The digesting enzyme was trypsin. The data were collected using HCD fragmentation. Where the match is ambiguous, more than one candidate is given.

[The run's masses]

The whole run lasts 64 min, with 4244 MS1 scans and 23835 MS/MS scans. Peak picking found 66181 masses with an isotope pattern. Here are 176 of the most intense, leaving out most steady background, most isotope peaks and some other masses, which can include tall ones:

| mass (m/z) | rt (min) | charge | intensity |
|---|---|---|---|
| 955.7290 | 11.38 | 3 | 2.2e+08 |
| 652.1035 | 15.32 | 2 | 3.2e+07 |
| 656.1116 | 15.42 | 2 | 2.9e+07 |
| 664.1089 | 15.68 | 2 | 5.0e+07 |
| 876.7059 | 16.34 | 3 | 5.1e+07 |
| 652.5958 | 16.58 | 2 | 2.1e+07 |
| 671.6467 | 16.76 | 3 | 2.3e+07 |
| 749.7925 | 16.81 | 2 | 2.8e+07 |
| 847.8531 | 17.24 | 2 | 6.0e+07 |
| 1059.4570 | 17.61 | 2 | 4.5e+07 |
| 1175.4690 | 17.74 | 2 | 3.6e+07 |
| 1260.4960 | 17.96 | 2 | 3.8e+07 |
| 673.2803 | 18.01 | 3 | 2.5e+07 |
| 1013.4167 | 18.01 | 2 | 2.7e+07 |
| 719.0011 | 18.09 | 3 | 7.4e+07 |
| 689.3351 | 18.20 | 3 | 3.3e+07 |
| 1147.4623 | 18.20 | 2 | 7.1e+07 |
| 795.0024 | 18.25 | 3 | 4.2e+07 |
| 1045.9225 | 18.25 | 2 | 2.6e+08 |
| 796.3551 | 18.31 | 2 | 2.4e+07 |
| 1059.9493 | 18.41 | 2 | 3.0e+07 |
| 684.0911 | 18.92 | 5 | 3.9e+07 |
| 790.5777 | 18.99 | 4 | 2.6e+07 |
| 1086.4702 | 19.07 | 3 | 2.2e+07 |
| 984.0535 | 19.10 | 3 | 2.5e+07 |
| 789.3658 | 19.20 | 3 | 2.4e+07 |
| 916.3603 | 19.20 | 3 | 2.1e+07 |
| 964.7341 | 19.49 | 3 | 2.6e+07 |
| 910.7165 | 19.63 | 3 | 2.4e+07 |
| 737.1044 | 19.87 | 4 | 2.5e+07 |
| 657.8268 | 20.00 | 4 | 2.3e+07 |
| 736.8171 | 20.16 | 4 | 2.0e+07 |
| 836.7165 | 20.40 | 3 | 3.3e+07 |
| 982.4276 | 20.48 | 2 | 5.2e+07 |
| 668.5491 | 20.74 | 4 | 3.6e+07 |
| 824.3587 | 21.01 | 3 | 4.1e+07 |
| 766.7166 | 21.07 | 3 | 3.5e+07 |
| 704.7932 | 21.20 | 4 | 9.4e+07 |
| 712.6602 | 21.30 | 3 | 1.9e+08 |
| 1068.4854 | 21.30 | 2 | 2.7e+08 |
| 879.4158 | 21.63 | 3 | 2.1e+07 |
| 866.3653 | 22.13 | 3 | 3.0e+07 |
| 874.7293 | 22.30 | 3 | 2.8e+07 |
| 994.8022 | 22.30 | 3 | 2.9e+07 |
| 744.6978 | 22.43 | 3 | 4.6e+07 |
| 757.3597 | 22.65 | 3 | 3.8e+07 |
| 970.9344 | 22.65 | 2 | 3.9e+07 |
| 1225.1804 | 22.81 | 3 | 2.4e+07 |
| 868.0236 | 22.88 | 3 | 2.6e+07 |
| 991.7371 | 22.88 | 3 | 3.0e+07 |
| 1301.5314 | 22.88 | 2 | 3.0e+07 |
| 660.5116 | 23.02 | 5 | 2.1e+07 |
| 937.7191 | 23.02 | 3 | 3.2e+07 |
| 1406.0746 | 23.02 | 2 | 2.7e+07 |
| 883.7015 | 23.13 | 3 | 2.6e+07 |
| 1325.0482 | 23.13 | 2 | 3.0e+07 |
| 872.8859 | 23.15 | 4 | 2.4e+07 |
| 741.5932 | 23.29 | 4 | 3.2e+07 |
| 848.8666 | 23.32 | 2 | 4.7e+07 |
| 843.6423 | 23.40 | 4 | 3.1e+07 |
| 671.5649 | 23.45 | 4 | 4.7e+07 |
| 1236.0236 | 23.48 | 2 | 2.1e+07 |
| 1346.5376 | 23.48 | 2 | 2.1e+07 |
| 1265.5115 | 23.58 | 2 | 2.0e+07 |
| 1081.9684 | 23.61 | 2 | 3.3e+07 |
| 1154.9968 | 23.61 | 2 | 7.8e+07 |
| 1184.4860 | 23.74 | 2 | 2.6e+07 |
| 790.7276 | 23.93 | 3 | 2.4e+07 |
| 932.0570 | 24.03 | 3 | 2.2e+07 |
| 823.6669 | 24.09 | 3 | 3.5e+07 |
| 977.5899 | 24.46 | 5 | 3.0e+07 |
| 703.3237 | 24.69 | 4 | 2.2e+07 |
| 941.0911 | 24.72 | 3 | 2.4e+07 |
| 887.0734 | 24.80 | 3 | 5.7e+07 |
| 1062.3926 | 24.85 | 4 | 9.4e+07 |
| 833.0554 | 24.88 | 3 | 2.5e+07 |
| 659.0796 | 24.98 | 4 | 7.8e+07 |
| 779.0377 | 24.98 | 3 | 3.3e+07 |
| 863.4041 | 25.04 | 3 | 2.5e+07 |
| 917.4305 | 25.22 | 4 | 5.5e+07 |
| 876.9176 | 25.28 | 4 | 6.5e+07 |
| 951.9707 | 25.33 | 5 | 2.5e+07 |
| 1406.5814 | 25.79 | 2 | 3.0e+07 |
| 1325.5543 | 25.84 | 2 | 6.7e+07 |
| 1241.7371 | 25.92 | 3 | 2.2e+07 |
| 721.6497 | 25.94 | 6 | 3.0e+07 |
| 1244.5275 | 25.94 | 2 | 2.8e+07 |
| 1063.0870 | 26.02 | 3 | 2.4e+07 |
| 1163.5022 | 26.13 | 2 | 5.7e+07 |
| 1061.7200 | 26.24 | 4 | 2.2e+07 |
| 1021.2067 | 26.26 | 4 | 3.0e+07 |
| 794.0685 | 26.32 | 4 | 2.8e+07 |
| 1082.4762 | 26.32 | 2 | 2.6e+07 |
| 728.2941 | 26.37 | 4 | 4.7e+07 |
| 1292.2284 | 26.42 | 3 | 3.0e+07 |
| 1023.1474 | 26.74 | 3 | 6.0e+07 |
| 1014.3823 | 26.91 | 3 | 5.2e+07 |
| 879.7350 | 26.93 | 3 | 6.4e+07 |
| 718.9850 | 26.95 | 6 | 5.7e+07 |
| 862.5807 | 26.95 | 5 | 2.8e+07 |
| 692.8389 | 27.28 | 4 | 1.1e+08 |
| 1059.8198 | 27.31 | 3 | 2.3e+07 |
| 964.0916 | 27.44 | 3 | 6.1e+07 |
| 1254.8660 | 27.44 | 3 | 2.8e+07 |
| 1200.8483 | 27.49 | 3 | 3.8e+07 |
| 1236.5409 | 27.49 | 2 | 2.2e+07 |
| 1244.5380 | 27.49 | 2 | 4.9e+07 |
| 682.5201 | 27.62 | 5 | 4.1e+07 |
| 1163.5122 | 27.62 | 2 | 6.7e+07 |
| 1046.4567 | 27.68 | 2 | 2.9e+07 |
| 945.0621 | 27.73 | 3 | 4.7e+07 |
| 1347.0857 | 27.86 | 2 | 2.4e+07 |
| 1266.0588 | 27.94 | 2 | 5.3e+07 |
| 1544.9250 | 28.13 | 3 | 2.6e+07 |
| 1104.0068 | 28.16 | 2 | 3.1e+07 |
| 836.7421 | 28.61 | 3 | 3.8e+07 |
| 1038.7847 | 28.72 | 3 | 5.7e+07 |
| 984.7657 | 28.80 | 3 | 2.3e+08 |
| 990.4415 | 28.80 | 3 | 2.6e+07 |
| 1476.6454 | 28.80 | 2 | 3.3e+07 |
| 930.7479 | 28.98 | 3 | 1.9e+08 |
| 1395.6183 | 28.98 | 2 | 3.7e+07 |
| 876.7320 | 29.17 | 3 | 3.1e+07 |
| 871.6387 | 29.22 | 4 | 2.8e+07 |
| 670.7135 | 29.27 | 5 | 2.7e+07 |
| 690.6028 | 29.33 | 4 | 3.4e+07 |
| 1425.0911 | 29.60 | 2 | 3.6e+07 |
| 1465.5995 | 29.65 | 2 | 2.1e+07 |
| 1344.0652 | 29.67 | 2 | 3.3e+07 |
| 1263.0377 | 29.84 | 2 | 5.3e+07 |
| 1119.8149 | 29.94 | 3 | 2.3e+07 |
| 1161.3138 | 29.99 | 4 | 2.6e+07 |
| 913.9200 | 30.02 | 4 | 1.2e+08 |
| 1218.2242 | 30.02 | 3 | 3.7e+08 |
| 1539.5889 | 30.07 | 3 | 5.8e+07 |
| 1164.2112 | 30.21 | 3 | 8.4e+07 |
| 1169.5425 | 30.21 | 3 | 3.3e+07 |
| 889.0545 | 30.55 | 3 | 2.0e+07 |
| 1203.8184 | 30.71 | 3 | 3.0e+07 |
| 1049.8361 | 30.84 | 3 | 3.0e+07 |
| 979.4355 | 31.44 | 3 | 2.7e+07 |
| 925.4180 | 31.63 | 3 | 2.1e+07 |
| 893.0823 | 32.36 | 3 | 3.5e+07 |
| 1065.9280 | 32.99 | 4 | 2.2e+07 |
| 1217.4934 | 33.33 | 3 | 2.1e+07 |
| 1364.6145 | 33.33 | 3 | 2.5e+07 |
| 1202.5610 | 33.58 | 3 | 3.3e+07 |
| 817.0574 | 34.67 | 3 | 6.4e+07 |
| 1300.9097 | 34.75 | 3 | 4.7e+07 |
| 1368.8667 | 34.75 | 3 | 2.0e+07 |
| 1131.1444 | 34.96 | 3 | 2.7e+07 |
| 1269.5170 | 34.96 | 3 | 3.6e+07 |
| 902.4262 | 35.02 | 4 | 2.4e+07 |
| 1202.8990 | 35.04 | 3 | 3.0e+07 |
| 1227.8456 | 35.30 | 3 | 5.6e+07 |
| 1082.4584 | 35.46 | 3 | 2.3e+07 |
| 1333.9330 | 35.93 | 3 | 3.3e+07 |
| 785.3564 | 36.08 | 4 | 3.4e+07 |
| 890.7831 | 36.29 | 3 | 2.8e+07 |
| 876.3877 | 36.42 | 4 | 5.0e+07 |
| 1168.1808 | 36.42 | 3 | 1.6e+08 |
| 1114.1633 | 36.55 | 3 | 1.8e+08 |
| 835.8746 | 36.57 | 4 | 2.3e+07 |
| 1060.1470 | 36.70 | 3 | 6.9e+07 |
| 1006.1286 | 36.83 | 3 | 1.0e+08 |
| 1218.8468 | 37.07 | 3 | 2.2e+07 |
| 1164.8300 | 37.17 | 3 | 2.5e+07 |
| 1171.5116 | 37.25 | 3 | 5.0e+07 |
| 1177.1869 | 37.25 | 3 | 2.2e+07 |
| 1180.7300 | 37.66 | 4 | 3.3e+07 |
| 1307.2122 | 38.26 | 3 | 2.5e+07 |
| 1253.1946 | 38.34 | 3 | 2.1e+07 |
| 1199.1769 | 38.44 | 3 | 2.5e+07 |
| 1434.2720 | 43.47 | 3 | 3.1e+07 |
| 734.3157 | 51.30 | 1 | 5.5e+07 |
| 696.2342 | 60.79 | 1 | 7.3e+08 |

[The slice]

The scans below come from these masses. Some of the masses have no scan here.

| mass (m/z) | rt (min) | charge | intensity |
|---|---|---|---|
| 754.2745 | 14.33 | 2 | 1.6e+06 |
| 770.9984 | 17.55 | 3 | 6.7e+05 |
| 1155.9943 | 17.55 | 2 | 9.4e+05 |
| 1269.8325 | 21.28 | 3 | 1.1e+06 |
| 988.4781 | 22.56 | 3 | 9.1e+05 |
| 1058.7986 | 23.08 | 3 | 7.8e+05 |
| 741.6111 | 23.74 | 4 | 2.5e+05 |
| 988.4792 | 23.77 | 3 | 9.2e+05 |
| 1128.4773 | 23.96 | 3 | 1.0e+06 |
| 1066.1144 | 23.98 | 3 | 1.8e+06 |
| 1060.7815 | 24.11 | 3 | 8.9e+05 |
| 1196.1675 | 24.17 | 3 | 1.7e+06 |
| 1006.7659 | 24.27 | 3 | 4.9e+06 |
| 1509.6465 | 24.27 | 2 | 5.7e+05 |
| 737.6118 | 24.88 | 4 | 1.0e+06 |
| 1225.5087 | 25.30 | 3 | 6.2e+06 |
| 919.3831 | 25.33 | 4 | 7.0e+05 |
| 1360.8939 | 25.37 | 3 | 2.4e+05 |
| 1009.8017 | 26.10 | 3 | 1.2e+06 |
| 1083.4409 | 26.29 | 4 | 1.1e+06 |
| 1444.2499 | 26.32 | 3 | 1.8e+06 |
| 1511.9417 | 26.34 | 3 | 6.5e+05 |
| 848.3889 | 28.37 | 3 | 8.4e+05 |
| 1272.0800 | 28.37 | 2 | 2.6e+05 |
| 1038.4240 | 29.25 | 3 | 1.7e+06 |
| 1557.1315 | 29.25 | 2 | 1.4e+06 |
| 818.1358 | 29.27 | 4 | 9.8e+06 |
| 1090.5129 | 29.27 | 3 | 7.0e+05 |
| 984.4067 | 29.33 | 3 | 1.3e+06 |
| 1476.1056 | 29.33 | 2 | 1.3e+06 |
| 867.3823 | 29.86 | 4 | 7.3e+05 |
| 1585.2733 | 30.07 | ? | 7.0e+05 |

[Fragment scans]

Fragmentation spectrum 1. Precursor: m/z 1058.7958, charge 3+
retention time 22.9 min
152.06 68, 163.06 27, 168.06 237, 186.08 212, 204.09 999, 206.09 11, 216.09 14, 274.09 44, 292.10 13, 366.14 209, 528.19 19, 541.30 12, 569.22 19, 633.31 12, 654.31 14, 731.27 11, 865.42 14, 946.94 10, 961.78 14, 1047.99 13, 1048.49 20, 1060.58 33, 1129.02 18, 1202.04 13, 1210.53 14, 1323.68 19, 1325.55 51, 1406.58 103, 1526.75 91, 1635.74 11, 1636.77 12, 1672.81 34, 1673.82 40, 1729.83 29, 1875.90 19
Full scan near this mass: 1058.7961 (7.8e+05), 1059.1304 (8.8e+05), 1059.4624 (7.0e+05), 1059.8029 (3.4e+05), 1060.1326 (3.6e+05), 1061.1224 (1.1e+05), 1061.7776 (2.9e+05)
Shortlist: unknown

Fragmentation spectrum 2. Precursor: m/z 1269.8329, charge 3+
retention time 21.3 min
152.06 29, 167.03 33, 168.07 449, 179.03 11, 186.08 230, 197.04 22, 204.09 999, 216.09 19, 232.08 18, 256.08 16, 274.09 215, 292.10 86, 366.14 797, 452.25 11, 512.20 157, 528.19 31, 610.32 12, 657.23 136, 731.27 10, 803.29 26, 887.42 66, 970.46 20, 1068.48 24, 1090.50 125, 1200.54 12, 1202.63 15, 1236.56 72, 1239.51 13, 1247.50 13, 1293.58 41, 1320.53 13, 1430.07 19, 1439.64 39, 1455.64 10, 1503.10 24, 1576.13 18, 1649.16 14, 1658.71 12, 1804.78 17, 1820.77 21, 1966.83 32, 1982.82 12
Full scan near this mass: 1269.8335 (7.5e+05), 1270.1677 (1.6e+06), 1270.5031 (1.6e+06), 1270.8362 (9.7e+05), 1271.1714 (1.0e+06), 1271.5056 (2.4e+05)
Shortlist:
  YN(HexNAc6Hex6Fuc1NeuAc2)ASSFAK picked at isotope +1 (probable, 90%)
Fragment annotation:
ion	m/z
ox HexNAc-2H2O	168.07
ox HexNAc-H2O	186.08
ox HexNAc	204.09
ox NeuAc-H2O	274.09
ox NeuAc	292.10
ox HexHexNAc	366.14
y4	452.25
ox HexHexNAcFuc	512.20
ox Hex2HexNAc	528.19
y6	610.32
ox HexHexNAcNeuAc	657.23
Y0	887.42
Y1	1090.50
Y1+Fuc	1236.56
Y2	1293.58
Y2+Fuc	1439.64
Y3	1455.64

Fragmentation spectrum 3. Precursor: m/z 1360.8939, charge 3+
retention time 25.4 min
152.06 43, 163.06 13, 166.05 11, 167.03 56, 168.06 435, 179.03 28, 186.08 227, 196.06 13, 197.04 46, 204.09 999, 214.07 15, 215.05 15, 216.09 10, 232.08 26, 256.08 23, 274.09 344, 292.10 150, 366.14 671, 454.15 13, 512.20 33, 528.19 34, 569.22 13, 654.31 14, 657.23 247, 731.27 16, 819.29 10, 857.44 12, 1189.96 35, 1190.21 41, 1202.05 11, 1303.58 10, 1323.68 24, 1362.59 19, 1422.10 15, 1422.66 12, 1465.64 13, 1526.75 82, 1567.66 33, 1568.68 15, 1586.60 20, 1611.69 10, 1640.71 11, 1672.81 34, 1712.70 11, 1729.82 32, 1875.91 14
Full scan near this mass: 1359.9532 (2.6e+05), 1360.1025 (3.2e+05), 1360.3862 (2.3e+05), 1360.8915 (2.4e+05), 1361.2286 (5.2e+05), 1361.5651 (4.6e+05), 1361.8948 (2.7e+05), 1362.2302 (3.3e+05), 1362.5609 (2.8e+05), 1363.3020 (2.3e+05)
Shortlist: unidentified

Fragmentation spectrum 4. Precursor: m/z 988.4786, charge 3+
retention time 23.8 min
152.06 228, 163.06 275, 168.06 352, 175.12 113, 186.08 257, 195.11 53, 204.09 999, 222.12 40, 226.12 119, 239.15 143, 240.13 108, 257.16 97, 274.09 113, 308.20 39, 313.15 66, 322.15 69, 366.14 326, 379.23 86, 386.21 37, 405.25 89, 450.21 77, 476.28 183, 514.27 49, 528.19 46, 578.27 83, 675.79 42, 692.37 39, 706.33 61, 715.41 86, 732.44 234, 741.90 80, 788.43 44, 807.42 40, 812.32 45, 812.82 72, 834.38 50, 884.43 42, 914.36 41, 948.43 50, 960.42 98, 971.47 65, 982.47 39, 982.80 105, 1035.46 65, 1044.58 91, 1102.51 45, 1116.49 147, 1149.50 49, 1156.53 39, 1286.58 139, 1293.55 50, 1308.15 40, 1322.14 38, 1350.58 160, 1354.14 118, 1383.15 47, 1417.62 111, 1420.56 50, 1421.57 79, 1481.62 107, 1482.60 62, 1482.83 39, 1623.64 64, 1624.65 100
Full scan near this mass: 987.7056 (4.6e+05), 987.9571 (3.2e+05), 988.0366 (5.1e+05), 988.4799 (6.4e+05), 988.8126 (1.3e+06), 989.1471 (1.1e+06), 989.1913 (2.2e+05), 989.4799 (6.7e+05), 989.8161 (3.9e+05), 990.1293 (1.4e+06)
Shortlist:
  KQPPPLAPQSPQGGVMGGSNSNQQQQM(ox)R (secure, 99%)
Fragment annotation:
ion	m/z
y1	175.12
b2-H2O	239.15
b2-NH3	240.13
b2	257.16
internal PPL	308.20
internal PQS	313.15
y2	322.15
internal PPLA	379.23
y3-CH4SO	386.21
internal PPPL	405.25
y3	450.21
internal PPPLA	476.28
y4-CH4SO	514.27
y4	578.27
y12 2+	675.79
b14 2+	692.37
y5	706.33
b7-NH3	715.41
b7	732.44
b15 2+	741.90
b16 2+	807.42
y6	834.38
y7-CH4SO	884.43
y7	948.43
y18 2+	960.42
y8-CH4SO	971.47
p-H2O 3+	982.47
p-NH3 3+	982.80
y8	1035.46
b10	1044.58
y21 2+	1116.49
y9	1149.50
y12-CH4SO	1286.58
y11	1293.55
y26-CH4SO 2+	1322.14
y12	1350.58
y26 2+	1354.14
y13-CH4SO	1417.62
y13	1481.62

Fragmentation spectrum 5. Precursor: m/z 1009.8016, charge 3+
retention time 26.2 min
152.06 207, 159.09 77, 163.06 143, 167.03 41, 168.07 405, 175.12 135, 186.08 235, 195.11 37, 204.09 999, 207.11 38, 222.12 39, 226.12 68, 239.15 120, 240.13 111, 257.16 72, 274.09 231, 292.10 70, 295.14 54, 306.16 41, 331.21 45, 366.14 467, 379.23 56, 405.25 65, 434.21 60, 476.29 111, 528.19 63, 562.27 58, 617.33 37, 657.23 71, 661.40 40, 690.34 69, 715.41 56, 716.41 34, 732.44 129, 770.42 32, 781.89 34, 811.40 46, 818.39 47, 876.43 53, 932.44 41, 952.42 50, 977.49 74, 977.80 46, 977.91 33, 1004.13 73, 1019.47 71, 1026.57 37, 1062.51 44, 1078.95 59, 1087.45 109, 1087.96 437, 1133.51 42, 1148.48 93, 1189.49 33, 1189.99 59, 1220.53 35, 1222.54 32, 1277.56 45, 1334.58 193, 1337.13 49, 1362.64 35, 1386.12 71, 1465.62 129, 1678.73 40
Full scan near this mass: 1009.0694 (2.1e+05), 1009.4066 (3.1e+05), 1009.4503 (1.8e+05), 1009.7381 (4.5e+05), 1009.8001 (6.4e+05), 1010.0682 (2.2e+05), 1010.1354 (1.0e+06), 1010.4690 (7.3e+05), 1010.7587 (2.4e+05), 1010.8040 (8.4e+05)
Against scan 4, this peptide measures about 63.97 Da heavier. Shared peaks include scan 4's b2, b7 and y1. Shifted by that mass, divided by the ion's charge: that scan's y21 2+ to 1148.48, y26 2+ to 1386.12.
Shortlist:
  KQPPPLAPQS(ph)PQGGVMGGSNSNQQQQMR (secure, 99%)
Fragment annotation:
ion	m/z
y1	175.12
b2-H2O	239.15
b2-NH3	240.13
b2	257.16
y2	306.16
b6 2+	331.21
internal PPLA	379.23
internal PPPL	405.25
y3	434.21
internal PPPLA	476.29
y4	562.27
b6	661.40
y5	690.34
b7-NH3	715.41
b7	732.44
b15 2+	781.89
y6	818.39
y7	932.44
y18 2+	952.42
p-NH3 3+	1004.13
y8	1019.47
b10-H3PO4	1026.57
y9	1133.51
y21 2+	1148.48
y10	1220.53
y11	1277.56
y12	1334.58
y26-H3PO4 2+	1337.13
y26 2+	1386.12
y13	1465.62
y16	1678.73

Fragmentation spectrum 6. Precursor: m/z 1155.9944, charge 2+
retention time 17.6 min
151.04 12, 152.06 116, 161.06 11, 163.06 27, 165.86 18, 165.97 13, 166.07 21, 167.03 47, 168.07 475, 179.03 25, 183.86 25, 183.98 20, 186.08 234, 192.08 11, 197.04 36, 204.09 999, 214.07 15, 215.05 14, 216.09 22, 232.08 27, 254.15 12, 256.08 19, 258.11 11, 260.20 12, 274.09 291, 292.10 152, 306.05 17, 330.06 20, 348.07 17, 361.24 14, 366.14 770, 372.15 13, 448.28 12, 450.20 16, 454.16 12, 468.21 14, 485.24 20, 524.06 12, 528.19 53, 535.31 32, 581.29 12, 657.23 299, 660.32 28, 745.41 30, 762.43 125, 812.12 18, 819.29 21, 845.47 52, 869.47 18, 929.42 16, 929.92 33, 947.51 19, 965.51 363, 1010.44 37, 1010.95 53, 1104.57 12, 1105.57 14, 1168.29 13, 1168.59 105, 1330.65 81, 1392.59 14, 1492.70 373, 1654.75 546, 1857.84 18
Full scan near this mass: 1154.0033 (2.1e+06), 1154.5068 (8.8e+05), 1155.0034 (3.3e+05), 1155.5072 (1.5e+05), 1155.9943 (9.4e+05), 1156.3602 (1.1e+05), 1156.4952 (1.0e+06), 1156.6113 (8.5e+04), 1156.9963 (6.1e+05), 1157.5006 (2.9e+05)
Shortlist:
  LN(HexNAc3Hex4NeuAc1)SSTIK (probable, 90%)
Fragment annotation:
ion	m/z
ox HexNAc-2H2O	168.07
ox HexNAc-H2O	186.08
ox HexNAc	204.09
y2	260.20
ox NeuAc-H2O	274.09
ox NeuAc	292.10
y3	361.24
ox HexHexNAc	366.14
y4	448.28
b5-H2O	485.24
ox Hex2HexNAc	528.19
y5	535.31
ox HexHexNAcNeuAc	657.23
Y0	762.43
Y1	965.51
Y2	1168.59
Y3	1330.65
Y4	1492.70
Y5	1654.75

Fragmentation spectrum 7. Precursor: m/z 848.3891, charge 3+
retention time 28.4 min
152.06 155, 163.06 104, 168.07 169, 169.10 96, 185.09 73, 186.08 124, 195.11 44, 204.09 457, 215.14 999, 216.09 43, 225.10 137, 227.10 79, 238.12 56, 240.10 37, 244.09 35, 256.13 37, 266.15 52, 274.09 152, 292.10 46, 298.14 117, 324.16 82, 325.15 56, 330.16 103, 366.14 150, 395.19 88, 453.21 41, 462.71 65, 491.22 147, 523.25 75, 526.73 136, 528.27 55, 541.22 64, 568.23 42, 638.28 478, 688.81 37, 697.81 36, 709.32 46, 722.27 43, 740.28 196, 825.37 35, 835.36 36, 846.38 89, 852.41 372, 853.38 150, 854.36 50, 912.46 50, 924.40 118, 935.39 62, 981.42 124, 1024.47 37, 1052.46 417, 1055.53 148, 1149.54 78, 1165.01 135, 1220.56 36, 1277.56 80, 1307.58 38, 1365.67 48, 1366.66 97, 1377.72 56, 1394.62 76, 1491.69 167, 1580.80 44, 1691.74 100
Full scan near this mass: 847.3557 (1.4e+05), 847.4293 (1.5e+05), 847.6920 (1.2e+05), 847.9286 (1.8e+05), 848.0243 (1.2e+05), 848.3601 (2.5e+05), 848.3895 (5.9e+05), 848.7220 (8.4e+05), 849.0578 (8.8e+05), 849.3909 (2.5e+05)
Shortlist:
  SHVEDGDIAGAPASSPEAPPAEQDPV (secure, 99%)
Fragment annotation:
ion	m/z
internal AP	169.10
internal SP	185.09
internal PP	195.11
y2	215.14
b2	225.10
internal PE	227.10
internal PAS-H2O	238.12
internal QD	244.09
internal PAS	256.13
internal APP	266.15
internal PEA	298.14
b3	324.16
y3	330.16
internal PEAP	395.19
b4	453.21
b9 2+	462.71
b10 2+	491.22
internal PPAEQ	523.25
b11 2+	526.73
internal PAEQD	541.22
b5	568.23
internal PPAEQD	638.28
b15-H2O 2+	688.81
b15 2+	697.81
b7-H2O	722.27
b7	740.28
b8-H2O	835.36
b18 2+	846.38
y8	852.41
b9	924.40
b10	981.42
a11	1024.47
b11	1052.46
b24 2+	1165.01
b13	1220.56
b14	1307.58
b15	1394.62
b18	1691.74

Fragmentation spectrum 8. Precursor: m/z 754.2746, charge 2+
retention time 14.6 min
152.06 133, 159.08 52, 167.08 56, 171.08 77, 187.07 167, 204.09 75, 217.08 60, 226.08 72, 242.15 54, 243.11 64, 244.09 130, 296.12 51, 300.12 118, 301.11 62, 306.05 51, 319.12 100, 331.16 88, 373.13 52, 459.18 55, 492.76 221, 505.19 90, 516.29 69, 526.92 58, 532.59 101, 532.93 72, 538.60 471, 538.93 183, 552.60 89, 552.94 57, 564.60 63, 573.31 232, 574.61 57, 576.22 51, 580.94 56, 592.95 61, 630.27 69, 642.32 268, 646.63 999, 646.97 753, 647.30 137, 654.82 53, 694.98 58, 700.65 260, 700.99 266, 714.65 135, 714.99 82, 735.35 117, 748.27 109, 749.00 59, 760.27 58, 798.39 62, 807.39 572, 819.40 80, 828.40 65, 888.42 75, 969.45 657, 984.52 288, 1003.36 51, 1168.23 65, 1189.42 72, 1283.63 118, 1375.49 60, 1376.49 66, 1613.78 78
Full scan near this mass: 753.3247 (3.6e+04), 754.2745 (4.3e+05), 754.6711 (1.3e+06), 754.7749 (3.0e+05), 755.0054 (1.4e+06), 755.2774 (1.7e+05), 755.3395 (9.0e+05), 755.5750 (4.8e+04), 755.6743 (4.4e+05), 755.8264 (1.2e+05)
Shortlist:
  SENQGDEGDAGEGEN (probable, 90%)
Fragment annotation:
ion	m/z
b2	217.08
y2-H2O	244.09
y3-H2O	301.11
y3	319.12
b4	459.18
y5	505.19
y6	576.22
y8	748.27
b7	760.27
b10	1003.36
b12	1189.42
b14	1375.49
b14 13C	1376.49

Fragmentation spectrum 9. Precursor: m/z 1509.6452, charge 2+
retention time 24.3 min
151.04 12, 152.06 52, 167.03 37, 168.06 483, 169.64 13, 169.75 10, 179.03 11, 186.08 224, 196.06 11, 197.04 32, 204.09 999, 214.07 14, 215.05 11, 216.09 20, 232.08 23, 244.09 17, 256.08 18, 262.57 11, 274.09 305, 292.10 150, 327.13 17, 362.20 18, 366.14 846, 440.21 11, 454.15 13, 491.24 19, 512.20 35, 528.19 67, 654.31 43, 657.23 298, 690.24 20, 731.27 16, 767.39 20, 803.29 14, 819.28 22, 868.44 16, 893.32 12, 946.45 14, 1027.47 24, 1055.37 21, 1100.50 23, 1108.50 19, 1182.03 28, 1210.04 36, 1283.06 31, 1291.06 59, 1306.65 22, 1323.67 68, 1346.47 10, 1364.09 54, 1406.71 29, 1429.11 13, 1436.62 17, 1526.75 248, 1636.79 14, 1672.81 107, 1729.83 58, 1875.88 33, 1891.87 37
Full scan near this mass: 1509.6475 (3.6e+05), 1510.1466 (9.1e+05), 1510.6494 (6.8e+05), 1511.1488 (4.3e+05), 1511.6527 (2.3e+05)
Shortlist:
  IVN(HexNAc3Hex4Fuc1NeuAc1)ETLYENTK (probable, 90%)
Fragment annotation:
ion	m/z
ox HexNAc-2H2O	168.06
ox HexNAc-H2O	186.08
ox HexNAc	204.09
internal NE	244.09
ox NeuAc-H2O	274.09
ox NeuAc	292.10
y3	362.20
ox HexHexNAc	366.14
y4	491.24
ox HexHexNAcFuc	512.20
ox Hex2HexNAc	528.19
y5	654.31
ox HexHexNAcNeuAc	657.23
y6	767.39
y7	868.44
Y3 2+	946.45
Y4 2+	1027.47
Y5 2+	1108.50
Y0	1323.67
Y1	1526.75
Y1+Fuc	1672.81
Y2	1729.83
Y2+Fuc	1875.88
Y3	1891.87

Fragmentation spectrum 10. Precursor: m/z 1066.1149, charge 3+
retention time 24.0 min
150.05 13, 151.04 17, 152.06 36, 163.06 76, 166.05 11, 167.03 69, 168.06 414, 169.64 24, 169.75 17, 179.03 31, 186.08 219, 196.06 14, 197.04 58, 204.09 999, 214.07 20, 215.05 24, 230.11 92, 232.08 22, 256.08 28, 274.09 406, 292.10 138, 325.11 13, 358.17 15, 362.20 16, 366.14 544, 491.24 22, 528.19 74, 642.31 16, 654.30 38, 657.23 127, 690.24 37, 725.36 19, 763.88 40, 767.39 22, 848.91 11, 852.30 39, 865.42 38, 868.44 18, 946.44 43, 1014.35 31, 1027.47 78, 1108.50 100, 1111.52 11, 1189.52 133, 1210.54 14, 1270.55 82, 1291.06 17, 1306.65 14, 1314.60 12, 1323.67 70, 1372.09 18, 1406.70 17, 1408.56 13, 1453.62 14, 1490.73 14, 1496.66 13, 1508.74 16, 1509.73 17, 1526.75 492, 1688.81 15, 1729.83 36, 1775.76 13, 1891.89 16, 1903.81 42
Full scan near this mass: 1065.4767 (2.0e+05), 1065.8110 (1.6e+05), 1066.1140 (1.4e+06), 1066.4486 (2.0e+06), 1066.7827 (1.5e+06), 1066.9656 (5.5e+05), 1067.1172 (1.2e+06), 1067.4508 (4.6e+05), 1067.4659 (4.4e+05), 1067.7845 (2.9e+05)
Shortlist:
  IVN(HexNAc3Hex6NeuAc1)ETLYENTK (probable, 90%)
Fragment annotation:
ion	m/z
ox HexNAc-2H2O	168.06
ox HexNAc-H2O	186.08
ox HexNAc	204.09
ox NeuAc-H2O	274.09
ox NeuAc	292.10
y3	362.20
ox HexHexNAc	366.14
y4	491.24
ox Hex2HexNAc	528.19
y5	654.30
ox HexHexNAcNeuAc	657.23
Y1 2+	763.88
y6	767.39
Y2 2+	865.42
y7	868.44
Y3 2+	946.44
Y4 2+	1027.47
Y5 2+	1108.50
y9	1111.52
Y0	1323.67
Y1	1526.75
Y2	1729.83
Y3	1891.89

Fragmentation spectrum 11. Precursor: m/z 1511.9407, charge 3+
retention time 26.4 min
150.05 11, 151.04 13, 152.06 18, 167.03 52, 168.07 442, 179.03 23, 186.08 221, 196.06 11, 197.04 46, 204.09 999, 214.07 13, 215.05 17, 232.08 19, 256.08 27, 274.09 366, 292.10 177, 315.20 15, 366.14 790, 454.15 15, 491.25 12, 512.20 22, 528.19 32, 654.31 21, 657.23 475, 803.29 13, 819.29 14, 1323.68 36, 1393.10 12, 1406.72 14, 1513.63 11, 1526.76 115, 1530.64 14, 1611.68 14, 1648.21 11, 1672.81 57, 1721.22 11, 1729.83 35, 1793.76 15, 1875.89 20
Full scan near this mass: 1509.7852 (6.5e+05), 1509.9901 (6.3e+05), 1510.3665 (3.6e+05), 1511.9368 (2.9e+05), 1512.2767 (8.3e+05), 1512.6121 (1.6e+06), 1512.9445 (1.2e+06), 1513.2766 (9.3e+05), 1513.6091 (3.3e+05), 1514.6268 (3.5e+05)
Shortlist:
  IVN(HexNAc6Hex6Fuc1NeuAc3)ETLYENTK (probable, 90%)
Fragment annotation:
ion	m/z
ox HexNAc-2H2O	168.07
ox HexNAc-H2O	186.08
ox HexNAc	204.09
ox NeuAc-H2O	274.09
ox NeuAc	292.10
ox HexHexNAc	366.14
y4	491.25
ox HexHexNAcFuc	512.20
ox Hex2HexNAc	528.19
y5	654.31
ox HexHexNAcNeuAc	657.23
Y0	1323.68
Y1	1526.76
Y1+Fuc	1672.81
Y2	1729.83
Y2+Fuc	1875.89

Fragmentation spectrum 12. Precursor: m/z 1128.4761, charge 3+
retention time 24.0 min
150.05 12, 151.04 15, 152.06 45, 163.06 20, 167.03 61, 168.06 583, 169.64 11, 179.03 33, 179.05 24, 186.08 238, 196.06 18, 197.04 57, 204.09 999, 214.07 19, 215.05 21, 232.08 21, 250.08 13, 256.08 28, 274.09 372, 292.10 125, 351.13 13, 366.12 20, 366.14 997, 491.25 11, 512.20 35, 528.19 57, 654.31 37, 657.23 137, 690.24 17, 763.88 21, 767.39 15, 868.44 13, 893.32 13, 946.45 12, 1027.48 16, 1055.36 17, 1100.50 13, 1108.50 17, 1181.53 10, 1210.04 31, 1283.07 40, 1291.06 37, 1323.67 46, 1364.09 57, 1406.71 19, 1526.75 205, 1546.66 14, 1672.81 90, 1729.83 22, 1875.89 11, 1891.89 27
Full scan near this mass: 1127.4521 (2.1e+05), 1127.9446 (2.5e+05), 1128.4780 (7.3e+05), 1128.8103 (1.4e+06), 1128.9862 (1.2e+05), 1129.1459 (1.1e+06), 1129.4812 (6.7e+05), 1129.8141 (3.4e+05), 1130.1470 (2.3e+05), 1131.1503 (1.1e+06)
Shortlist:
  IVN(HexNAc4Hex5Fuc1NeuAc1)ETLYENTK (probable, 90%)
Fragment annotation:
ion	m/z
ox HexNAc-2H2O	168.06
ox HexNAc-H2O	186.08
ox HexNAc	204.09
ox NeuAc-H2O	274.09
ox NeuAc	292.10
ox HexHexNAc	366.14
y4	491.25
ox HexHexNAcFuc	512.20
ox Hex2HexNAc	528.19
y5	654.31
ox HexHexNAcNeuAc	657.23
Y1 2+	763.88
y6	767.39
y7	868.44
Y3 2+	946.45
Y4 2+	1027.48
Y5 2+	1108.50
Y0	1323.67
Y1	1526.75
Y1+Fuc	1672.81
Y2	1729.83
Y2+Fuc	1875.89
Y3	1891.89

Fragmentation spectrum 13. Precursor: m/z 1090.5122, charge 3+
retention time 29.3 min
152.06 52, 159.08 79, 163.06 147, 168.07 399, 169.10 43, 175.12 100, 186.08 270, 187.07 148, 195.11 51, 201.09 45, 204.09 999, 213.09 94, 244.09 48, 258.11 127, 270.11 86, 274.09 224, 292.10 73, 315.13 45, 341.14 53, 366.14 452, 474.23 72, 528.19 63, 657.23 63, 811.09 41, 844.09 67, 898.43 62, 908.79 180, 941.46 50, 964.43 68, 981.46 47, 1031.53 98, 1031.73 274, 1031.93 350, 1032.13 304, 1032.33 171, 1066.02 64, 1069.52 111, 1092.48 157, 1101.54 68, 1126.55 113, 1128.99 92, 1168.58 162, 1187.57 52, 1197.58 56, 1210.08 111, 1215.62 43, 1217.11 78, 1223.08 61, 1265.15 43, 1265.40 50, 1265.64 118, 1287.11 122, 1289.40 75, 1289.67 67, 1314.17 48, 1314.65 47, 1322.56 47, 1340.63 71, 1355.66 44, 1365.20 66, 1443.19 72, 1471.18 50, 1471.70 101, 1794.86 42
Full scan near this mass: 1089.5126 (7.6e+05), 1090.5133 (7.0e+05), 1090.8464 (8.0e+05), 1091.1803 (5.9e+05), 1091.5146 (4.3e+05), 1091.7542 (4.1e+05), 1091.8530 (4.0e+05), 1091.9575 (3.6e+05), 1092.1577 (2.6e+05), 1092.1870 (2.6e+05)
Shortlist:
  DAAAGPDVGAAGDAPAPAPNKDGDAGVGSGHWELR (probable, 90%)
Fragment annotation:
ion	m/z
a2	159.08
y1	175.12
b2	187.07
b3	258.11
y8	941.46
y21 2+	1066.02
y22 2+	1101.54
y11	1168.58
y24 2+	1187.57
y25 2+	1223.08
y27 2+	1287.11
y13	1340.63
y31 2+	1471.18
y31 2+ 13C	1471.70
y17	1794.86

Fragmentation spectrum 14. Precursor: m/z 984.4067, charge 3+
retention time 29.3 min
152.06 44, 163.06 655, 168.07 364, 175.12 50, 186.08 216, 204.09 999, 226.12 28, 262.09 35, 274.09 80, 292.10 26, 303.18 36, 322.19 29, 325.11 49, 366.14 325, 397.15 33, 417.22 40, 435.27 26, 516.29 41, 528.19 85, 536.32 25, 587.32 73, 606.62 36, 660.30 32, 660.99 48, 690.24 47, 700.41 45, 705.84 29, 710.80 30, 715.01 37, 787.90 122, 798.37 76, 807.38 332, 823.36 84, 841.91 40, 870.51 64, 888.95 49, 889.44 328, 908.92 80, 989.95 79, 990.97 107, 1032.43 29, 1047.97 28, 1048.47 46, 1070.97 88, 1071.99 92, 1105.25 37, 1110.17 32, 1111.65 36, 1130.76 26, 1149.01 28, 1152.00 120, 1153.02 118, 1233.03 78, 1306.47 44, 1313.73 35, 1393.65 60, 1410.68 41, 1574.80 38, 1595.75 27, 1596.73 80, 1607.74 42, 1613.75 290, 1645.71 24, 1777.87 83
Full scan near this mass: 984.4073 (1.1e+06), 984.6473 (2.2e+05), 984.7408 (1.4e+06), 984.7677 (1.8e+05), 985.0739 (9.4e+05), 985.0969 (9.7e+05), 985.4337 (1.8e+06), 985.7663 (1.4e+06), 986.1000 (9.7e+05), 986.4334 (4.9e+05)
Shortlist:
  QNNGAFNETLFR carrying about 1541 Da of N-glycan of unsettled composition (probable, 90%)
Fragment annotation:
ion	m/z
ox HexNAc-2H2O	168.07
y1	175.12
ox HexNAc-H2O	186.08
ox HexNAc	204.09
y2	322.19
ox HexHexNAc	366.14
b4-NH3	397.15
y3	435.27
ox Hex2HexNAc	528.19
y4	536.32
Y3 3+	660.30
Y0 2+	705.84
Y1 2+	807.38
Y2 2+	908.92
Y3 2+	989.95
Y4 2+	1070.97
Y5 2+	1152.00
Y0	1410.68
Y1	1613.75

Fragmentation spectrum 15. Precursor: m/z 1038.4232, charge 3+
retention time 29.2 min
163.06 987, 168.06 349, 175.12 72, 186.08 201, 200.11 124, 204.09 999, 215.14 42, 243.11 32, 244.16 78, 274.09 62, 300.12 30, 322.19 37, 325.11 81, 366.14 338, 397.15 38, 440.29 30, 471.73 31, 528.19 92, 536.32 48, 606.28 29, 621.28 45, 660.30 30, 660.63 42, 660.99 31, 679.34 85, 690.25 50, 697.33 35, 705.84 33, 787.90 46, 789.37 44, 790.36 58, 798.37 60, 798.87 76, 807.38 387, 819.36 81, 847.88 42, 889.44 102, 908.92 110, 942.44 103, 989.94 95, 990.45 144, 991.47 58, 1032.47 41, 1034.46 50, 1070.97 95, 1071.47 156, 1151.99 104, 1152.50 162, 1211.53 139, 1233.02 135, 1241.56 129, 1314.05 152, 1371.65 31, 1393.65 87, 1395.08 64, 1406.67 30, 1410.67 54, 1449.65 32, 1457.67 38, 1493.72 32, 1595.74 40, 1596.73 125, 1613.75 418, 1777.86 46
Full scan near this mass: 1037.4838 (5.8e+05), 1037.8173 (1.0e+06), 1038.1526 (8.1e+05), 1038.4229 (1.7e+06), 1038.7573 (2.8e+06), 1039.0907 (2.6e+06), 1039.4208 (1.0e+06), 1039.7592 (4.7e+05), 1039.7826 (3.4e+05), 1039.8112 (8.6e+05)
Shortlist:
  QNNGAFNETLFR with an N-glycan of about 1703 Da, composition not settled (probable, 90%)
Fragment annotation:
ion	m/z
ox HexNAc-2H2O	168.06
y1	175.12
ox HexNAc-H2O	186.08
ox HexNAc	204.09
internal TL	215.14
b2	243.11
y2	322.19
ox HexHexNAc	366.14
b4-NH3	397.15
ox Hex2HexNAc	528.19
y4	536.32
Y2 3+	606.28
Y3 3+	660.30
Y3 3+ 13C	660.63
Y0 2+	705.84
Y1 2+	807.38
Y2 2+	908.92
Y3 2+	989.94
Y3 2+ 13C	990.45
Y4 2+	1070.97
b10-H2O	1071.47
Y5 2+	1151.99
Y5 2+ 13C	1152.50
Y0	1410.67
Y1	1613.75

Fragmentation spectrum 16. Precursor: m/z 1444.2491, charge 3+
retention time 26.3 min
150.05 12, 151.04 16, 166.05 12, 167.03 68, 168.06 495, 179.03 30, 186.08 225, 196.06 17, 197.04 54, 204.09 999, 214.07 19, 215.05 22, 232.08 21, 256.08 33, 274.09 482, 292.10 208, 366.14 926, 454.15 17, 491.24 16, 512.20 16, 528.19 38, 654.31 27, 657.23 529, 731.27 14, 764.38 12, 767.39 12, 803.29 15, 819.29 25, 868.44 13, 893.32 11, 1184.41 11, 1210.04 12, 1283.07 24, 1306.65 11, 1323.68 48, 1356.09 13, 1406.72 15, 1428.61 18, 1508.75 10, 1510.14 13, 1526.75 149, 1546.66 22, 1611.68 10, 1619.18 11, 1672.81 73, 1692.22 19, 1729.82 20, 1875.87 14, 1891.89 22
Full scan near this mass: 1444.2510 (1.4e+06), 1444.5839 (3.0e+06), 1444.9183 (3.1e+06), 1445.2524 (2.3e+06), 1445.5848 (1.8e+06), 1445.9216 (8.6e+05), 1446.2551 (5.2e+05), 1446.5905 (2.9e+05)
Shortlist:
  IVN(HexNAc5Hex6Fuc1NeuAc3)ETLYENTK (probable, 90%)
Fragment annotation:
ion	m/z
ox HexNAc-2H2O	168.06
ox HexNAc-H2O	186.08
ox HexNAc	204.09
ox NeuAc-H2O	274.09
ox NeuAc	292.10
ox HexHexNAc	366.14
y4	491.24
ox HexHexNAcFuc	512.20
ox Hex2HexNAc	528.19
y5	654.31
ox HexHexNAcNeuAc	657.23
y6	767.39
y7	868.44
Y0	1323.68
Y1	1526.75
Y1+Fuc	1672.81
Y2	1729.82
Y2+Fuc	1875.87
Y3	1891.89

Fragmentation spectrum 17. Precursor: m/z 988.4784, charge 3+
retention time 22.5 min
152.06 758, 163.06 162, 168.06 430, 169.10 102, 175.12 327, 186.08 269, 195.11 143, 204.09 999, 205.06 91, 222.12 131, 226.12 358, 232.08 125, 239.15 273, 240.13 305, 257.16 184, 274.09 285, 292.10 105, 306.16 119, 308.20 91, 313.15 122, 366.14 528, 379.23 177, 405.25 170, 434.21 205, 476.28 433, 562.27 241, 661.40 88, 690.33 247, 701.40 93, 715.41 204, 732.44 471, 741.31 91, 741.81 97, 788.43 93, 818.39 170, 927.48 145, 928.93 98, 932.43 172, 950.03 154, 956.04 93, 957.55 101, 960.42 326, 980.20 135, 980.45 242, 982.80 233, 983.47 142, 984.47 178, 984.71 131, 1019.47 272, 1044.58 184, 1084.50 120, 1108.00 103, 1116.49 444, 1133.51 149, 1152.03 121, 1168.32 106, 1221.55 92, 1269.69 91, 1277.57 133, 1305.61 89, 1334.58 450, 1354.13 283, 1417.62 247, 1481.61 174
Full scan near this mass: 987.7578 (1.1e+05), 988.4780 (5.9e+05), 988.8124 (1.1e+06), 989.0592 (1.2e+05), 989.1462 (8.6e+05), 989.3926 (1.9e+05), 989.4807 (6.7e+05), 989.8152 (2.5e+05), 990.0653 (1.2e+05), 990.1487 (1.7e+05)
Same precursor as scan 4. A modification may sit on another residue here, which would move the fragments between the two sites. Shared peaks include that scan's b2, b7, b10, y1, y13, y18 2+, y21 2+ and y26 2+.
Shortlist:
  KQPPPLAPQSPQGGVM(ox)GGSNSNQQQQMR (secure, 99%)
Fragment annotation:
ion	m/z
b3-NH3 2+	169.10
y1	175.12
internal PP	195.11
internal M(ox)G	205.06
internal QP	226.12
b2-H2O	239.15
b2-NH3	240.13
b2	257.16
y2	306.16
internal PPL	308.20
internal PQS	313.15
internal PPLA	379.23
internal PPPL	405.25
y3	434.21
internal PPPLA	476.28
y4	562.27
b6	661.40
y5	690.33
b7-NH3	715.41
b7	732.44
y13 2+	741.31
y13 2+ 13C	741.81
y6	818.39
y7	932.43
b9	957.55
y18 2+	960.42
p-NH3 3+	982.80
y8	1019.47
b10	1044.58
y21-CH4SO 2+	1084.50
y21 2+	1116.49
y9	1133.51
b12	1269.69
y11	1277.57
y25 2+	1305.61
y12	1334.58
y26 2+	1354.13
y13-CH4SO	1417.62
y13	1481.61

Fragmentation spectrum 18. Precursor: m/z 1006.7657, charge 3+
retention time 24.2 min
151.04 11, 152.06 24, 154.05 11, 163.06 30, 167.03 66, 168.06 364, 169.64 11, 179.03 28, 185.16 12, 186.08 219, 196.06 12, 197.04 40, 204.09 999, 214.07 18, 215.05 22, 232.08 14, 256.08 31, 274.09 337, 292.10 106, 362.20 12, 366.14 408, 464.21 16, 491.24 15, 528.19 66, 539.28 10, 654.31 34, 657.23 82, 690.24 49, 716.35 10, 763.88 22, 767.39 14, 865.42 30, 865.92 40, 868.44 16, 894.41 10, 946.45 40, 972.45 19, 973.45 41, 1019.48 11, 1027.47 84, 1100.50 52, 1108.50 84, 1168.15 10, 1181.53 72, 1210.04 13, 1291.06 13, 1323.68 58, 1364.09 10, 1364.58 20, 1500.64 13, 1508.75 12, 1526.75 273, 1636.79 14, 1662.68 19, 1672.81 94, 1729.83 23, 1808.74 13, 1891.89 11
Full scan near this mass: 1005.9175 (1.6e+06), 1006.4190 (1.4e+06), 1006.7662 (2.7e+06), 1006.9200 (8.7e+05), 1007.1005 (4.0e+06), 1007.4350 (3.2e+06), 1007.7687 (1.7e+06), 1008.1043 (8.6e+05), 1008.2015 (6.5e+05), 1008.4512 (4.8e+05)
Shortlist:
  IVN(HexNAc3Hex4Fuc1NeuAc1)ETLYENTK (probable, 90%)
Fragment annotation:
ion	m/z
ox HexNAc-2H2O	168.06
a2	185.16
ox HexNAc-H2O	186.08
ox HexNAc	204.09
ox NeuAc-H2O	274.09
ox NeuAc	292.10
y3	362.20
ox HexHexNAc	366.14
y4	491.24
ox Hex2HexNAc	528.19
b5-H2O	539.28
y5	654.31
ox HexHexNAcNeuAc	657.23
Y1 2+	763.88
y6	767.39
Y2 2+	865.42
Y2 2+ 13C	865.92
y7	868.44
Y3 2+	946.45
Y4 2+	1027.47
Y5 2+	1108.50
Y0	1323.68
Y1	1526.75
Y1+Fuc	1672.81
Y2	1729.83
Y3	1891.89

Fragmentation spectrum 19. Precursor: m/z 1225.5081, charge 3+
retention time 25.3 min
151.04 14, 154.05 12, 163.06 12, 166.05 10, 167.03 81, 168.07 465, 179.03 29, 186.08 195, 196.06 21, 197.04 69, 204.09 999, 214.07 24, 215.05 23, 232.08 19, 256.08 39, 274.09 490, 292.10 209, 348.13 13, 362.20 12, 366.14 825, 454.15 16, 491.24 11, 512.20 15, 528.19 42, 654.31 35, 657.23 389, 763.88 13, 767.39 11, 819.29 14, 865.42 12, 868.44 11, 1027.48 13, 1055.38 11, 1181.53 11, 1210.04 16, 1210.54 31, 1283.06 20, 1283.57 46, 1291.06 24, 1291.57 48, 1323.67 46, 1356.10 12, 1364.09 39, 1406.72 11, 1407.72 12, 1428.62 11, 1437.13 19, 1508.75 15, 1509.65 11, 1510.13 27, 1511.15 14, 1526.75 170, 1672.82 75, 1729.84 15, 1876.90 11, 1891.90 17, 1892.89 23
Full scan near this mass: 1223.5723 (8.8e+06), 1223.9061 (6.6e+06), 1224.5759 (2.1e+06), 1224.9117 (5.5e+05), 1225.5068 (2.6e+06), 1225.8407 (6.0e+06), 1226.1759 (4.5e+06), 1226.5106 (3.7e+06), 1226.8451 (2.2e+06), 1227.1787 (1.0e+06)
Shortlist:
  IVN(HexNAc4Hex5Fuc1NeuAc2)ETLYENTK (probable, 90%)
Fragment annotation:
ion	m/z
ox HexNAc-2H2O	168.07
ox HexNAc-H2O	186.08
ox HexNAc	204.09
ox NeuAc-H2O	274.09
ox NeuAc	292.10
y3	362.20
ox HexHexNAc	366.14
y4	491.24
ox HexHexNAcFuc	512.20
ox Hex2HexNAc	528.19
y5	654.31
ox HexHexNAcNeuAc	657.23
Y1 2+	763.88
y6	767.39
Y2 2+	865.42
y7	868.44
Y4 2+	1027.48
Y0	1323.67
Y1	1526.75
Y1+Fuc	1672.82
Y2	1729.84
Y3	1891.90
Y3 13C	1892.89

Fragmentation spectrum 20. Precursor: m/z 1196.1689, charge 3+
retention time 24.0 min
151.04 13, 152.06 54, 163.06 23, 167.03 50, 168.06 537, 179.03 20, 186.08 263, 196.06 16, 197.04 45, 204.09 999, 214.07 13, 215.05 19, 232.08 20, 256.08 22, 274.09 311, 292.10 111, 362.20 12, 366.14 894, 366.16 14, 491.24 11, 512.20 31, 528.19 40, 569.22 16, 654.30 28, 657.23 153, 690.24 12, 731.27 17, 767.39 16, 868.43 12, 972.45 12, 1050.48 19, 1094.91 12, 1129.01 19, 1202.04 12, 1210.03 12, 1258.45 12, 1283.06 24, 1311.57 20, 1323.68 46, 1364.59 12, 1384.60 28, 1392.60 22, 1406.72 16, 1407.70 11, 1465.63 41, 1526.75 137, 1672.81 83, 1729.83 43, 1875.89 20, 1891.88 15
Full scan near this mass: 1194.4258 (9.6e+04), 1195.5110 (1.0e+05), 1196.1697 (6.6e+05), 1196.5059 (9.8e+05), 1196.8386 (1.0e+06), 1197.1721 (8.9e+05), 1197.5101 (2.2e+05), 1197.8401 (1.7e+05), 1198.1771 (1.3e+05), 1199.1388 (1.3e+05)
Shortlist:
  IVN(HexNAc5Hex5Fuc1NeuAc1)ETLYENTK (probable, 90%)
Fragment annotation:
ion	m/z
ox HexNAc-2H2O	168.06
ox HexNAc-H2O	186.08
ox HexNAc	204.09
ox NeuAc-H2O	274.09
ox NeuAc	292.10
y3	362.20
ox HexHexNAc	366.14
y4	491.24
ox HexHexNAcFuc	512.20
ox Hex2HexNAc	528.19
y5	654.30
ox HexHexNAcNeuAc	657.23
y6	767.39
y7	868.43
Y0	1323.68
Y1	1526.75
Y1+Fuc	1672.81
Y2	1729.83
Y2+Fuc	1875.89
Y3	1891.88

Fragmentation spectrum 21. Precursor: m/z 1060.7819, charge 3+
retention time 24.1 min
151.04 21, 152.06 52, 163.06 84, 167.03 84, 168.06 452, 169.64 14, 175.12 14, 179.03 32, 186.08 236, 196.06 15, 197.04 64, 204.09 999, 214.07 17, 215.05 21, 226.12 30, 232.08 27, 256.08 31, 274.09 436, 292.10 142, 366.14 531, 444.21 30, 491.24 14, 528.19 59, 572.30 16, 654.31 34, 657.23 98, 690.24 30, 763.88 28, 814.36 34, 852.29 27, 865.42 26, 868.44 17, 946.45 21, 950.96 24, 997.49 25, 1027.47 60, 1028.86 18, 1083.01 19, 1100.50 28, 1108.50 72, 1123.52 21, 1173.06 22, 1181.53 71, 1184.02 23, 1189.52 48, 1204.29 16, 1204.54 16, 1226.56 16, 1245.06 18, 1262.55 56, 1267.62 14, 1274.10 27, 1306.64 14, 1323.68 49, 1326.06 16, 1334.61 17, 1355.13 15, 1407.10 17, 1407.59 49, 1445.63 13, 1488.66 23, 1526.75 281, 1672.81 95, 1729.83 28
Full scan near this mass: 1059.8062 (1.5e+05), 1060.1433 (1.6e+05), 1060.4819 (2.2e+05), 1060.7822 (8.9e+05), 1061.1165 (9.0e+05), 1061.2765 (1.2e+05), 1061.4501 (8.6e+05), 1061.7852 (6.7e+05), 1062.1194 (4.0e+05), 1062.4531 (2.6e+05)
Shortlist:
  IVN(HexNAc3Hex5Fuc1NeuAc1)ETLYENTK (probable, 90%)
Fragment annotation:
ion	m/z
ox HexNAc-2H2O	168.06
ox HexNAc-H2O	186.08
ox HexNAc	204.09
ox NeuAc-H2O	274.09
ox NeuAc	292.10
ox HexHexNAc	366.14
internal VNET	444.21
y4	491.24
ox Hex2HexNAc	528.19
y5	654.31
ox HexHexNAcNeuAc	657.23
Y1 2+	763.88
Y2 2+	865.42
y7	868.44
Y3 2+	946.45
y8	997.49
Y4 2+	1027.47
Y5 2+	1108.50
Y0	1323.68
Y1	1526.75
Y1+Fuc	1672.81
Y2	1729.83

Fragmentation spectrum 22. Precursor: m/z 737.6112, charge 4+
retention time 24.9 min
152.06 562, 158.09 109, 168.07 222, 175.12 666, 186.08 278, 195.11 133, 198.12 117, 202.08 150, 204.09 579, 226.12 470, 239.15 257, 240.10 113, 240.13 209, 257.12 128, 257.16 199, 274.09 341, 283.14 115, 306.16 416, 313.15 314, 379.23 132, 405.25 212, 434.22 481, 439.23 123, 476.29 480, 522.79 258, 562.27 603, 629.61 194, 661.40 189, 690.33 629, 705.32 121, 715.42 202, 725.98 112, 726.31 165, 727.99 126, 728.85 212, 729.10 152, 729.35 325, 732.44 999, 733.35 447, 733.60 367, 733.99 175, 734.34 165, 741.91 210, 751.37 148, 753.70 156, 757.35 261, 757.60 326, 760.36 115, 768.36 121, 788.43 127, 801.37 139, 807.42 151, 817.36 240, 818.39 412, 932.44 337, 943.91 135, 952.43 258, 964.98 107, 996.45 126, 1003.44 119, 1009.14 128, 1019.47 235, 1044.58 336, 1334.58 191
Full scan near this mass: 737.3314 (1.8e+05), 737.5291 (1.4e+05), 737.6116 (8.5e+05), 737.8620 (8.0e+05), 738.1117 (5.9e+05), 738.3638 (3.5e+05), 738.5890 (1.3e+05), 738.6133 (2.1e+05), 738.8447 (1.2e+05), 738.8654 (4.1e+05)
Compared with scan 17, this peptide measures about 16.00 Da lighter. Recurring here: scan 17's y2, y3, y4, y5, y6, y7, y8 and y12. Moved by the same mass, divided by the ion's charge: scan 17's y18 2+ to 952.43.
Shortlist:
  KQPPPLAPQSPQGGVMGGSNSNQQQQMR (secure, 99%)
Fragment annotation:
ion	m/z
y1-NH3	158.09
y1	175.12
internal PP	195.11
internal QP-CO	198.12
internal SN	202.08
internal QP	226.12
b2-H2O	239.15
b2-NH3	240.13
internal QQ	257.12
b2	257.16
internal PQG	283.14
y2	306.16
internal PQS	313.15
internal PPLA	379.23
internal PPPL	405.25
y3	434.22
internal PQGGV	439.23
internal PPPLA	476.29
b10 2+	522.79
y4	562.27
b6	661.40
y5	690.33
b7-NH3	715.42
b7	732.44
p-NH3 4+	733.35
p-NH3 4+ 13C	733.60
b15 2+	741.91
y6-NH3	801.37
b16 2+	807.42
y6	818.39
y7	932.44
y18-NH3 2+	943.91
y18 2+	952.43
b20 2+	964.98
y8	1019.47
b10	1044.58
y12	1334.58

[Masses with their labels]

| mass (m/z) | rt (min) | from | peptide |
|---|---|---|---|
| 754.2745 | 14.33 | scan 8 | SENQGDEGDAGEGEN |
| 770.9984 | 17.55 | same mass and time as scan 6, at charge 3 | LN(HexNAc3Hex4NeuAc1)SSTIK |
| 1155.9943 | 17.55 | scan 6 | LN(HexNAc3Hex4NeuAc1)SSTIK |
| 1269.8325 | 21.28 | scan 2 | YN(HexNAc6Hex6Fuc1NeuAc2)ASSFAK picked at isotope +1 |
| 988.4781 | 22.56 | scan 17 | KQPPPLAPQSPQGGVM(ox)GGSNSNQQQQMR |
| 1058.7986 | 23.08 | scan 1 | unknown |
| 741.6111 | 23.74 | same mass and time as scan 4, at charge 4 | KQPPPLAPQSPQGGVMGGSNSNQQQQM(ox)R |
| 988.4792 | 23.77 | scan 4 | KQPPPLAPQSPQGGVMGGSNSNQQQQM(ox)R |
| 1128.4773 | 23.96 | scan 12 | IVN(HexNAc4Hex5Fuc1NeuAc1)ETLYENTK |
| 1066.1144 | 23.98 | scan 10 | IVN(HexNAc3Hex6NeuAc1)ETLYENTK |
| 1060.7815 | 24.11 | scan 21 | IVN(HexNAc3Hex5Fuc1NeuAc1)ETLYENTK |
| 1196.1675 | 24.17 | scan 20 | IVN(HexNAc5Hex5Fuc1NeuAc1)ETLYENTK |
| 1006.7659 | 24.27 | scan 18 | IVN(HexNAc3Hex4Fuc1NeuAc1)ETLYENTK |
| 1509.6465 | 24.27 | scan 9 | IVN(HexNAc3Hex4Fuc1NeuAc1)ETLYENTK |
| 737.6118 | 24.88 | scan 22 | KQPPPLAPQSPQGGVMGGSNSNQQQQMR |
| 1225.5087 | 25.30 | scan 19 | IVN(HexNAc4Hex5Fuc1NeuAc2)ETLYENTK |
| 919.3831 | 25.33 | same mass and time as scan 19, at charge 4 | IVN(HexNAc4Hex5Fuc1NeuAc2)ETLYENTK |
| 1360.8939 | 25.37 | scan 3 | unknown |
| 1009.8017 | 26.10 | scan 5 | KQPPPLAPQS(ph)PQGGVMGGSNSNQQQQMR |
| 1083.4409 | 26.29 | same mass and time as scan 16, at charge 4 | IVN(HexNAc5Hex6Fuc1NeuAc3)ETLYENTK |
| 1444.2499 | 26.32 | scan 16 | IVN(HexNAc5Hex6Fuc1NeuAc3)ETLYENTK |
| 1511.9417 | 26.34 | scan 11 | IVN(HexNAc6Hex6Fuc1NeuAc3)ETLYENTK |
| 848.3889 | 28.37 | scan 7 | SHVEDGDIAGAPASSPEAPPAEQDPV |
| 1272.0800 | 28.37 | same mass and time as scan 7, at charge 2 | SHVEDGDIAGAPASSPEAPPAEQDPV |
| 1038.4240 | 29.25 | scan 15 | QNNGAFNETLFR, glycosylated (about 1703 Da of glycan, composition uncertain) |
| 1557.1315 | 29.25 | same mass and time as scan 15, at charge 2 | QNNGAFNETLFR carrying about 1703 Da of N-glycan of unsettled composition |
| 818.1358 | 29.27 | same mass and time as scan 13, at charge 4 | DAAAGPDVGAAGDAPAPAPNKDGDAGVGSGHWELR |
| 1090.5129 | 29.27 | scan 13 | DAAAGPDVGAAGDAPAPAPNKDGDAGVGSGHWELR |
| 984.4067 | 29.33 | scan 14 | QNNGAFNETLFR plus an N-glycan near 1541 Da; its composition is open |
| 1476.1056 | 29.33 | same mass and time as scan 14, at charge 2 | QNNGAFNETLFR carrying about 1541 Da of N-glycan of unsettled composition |
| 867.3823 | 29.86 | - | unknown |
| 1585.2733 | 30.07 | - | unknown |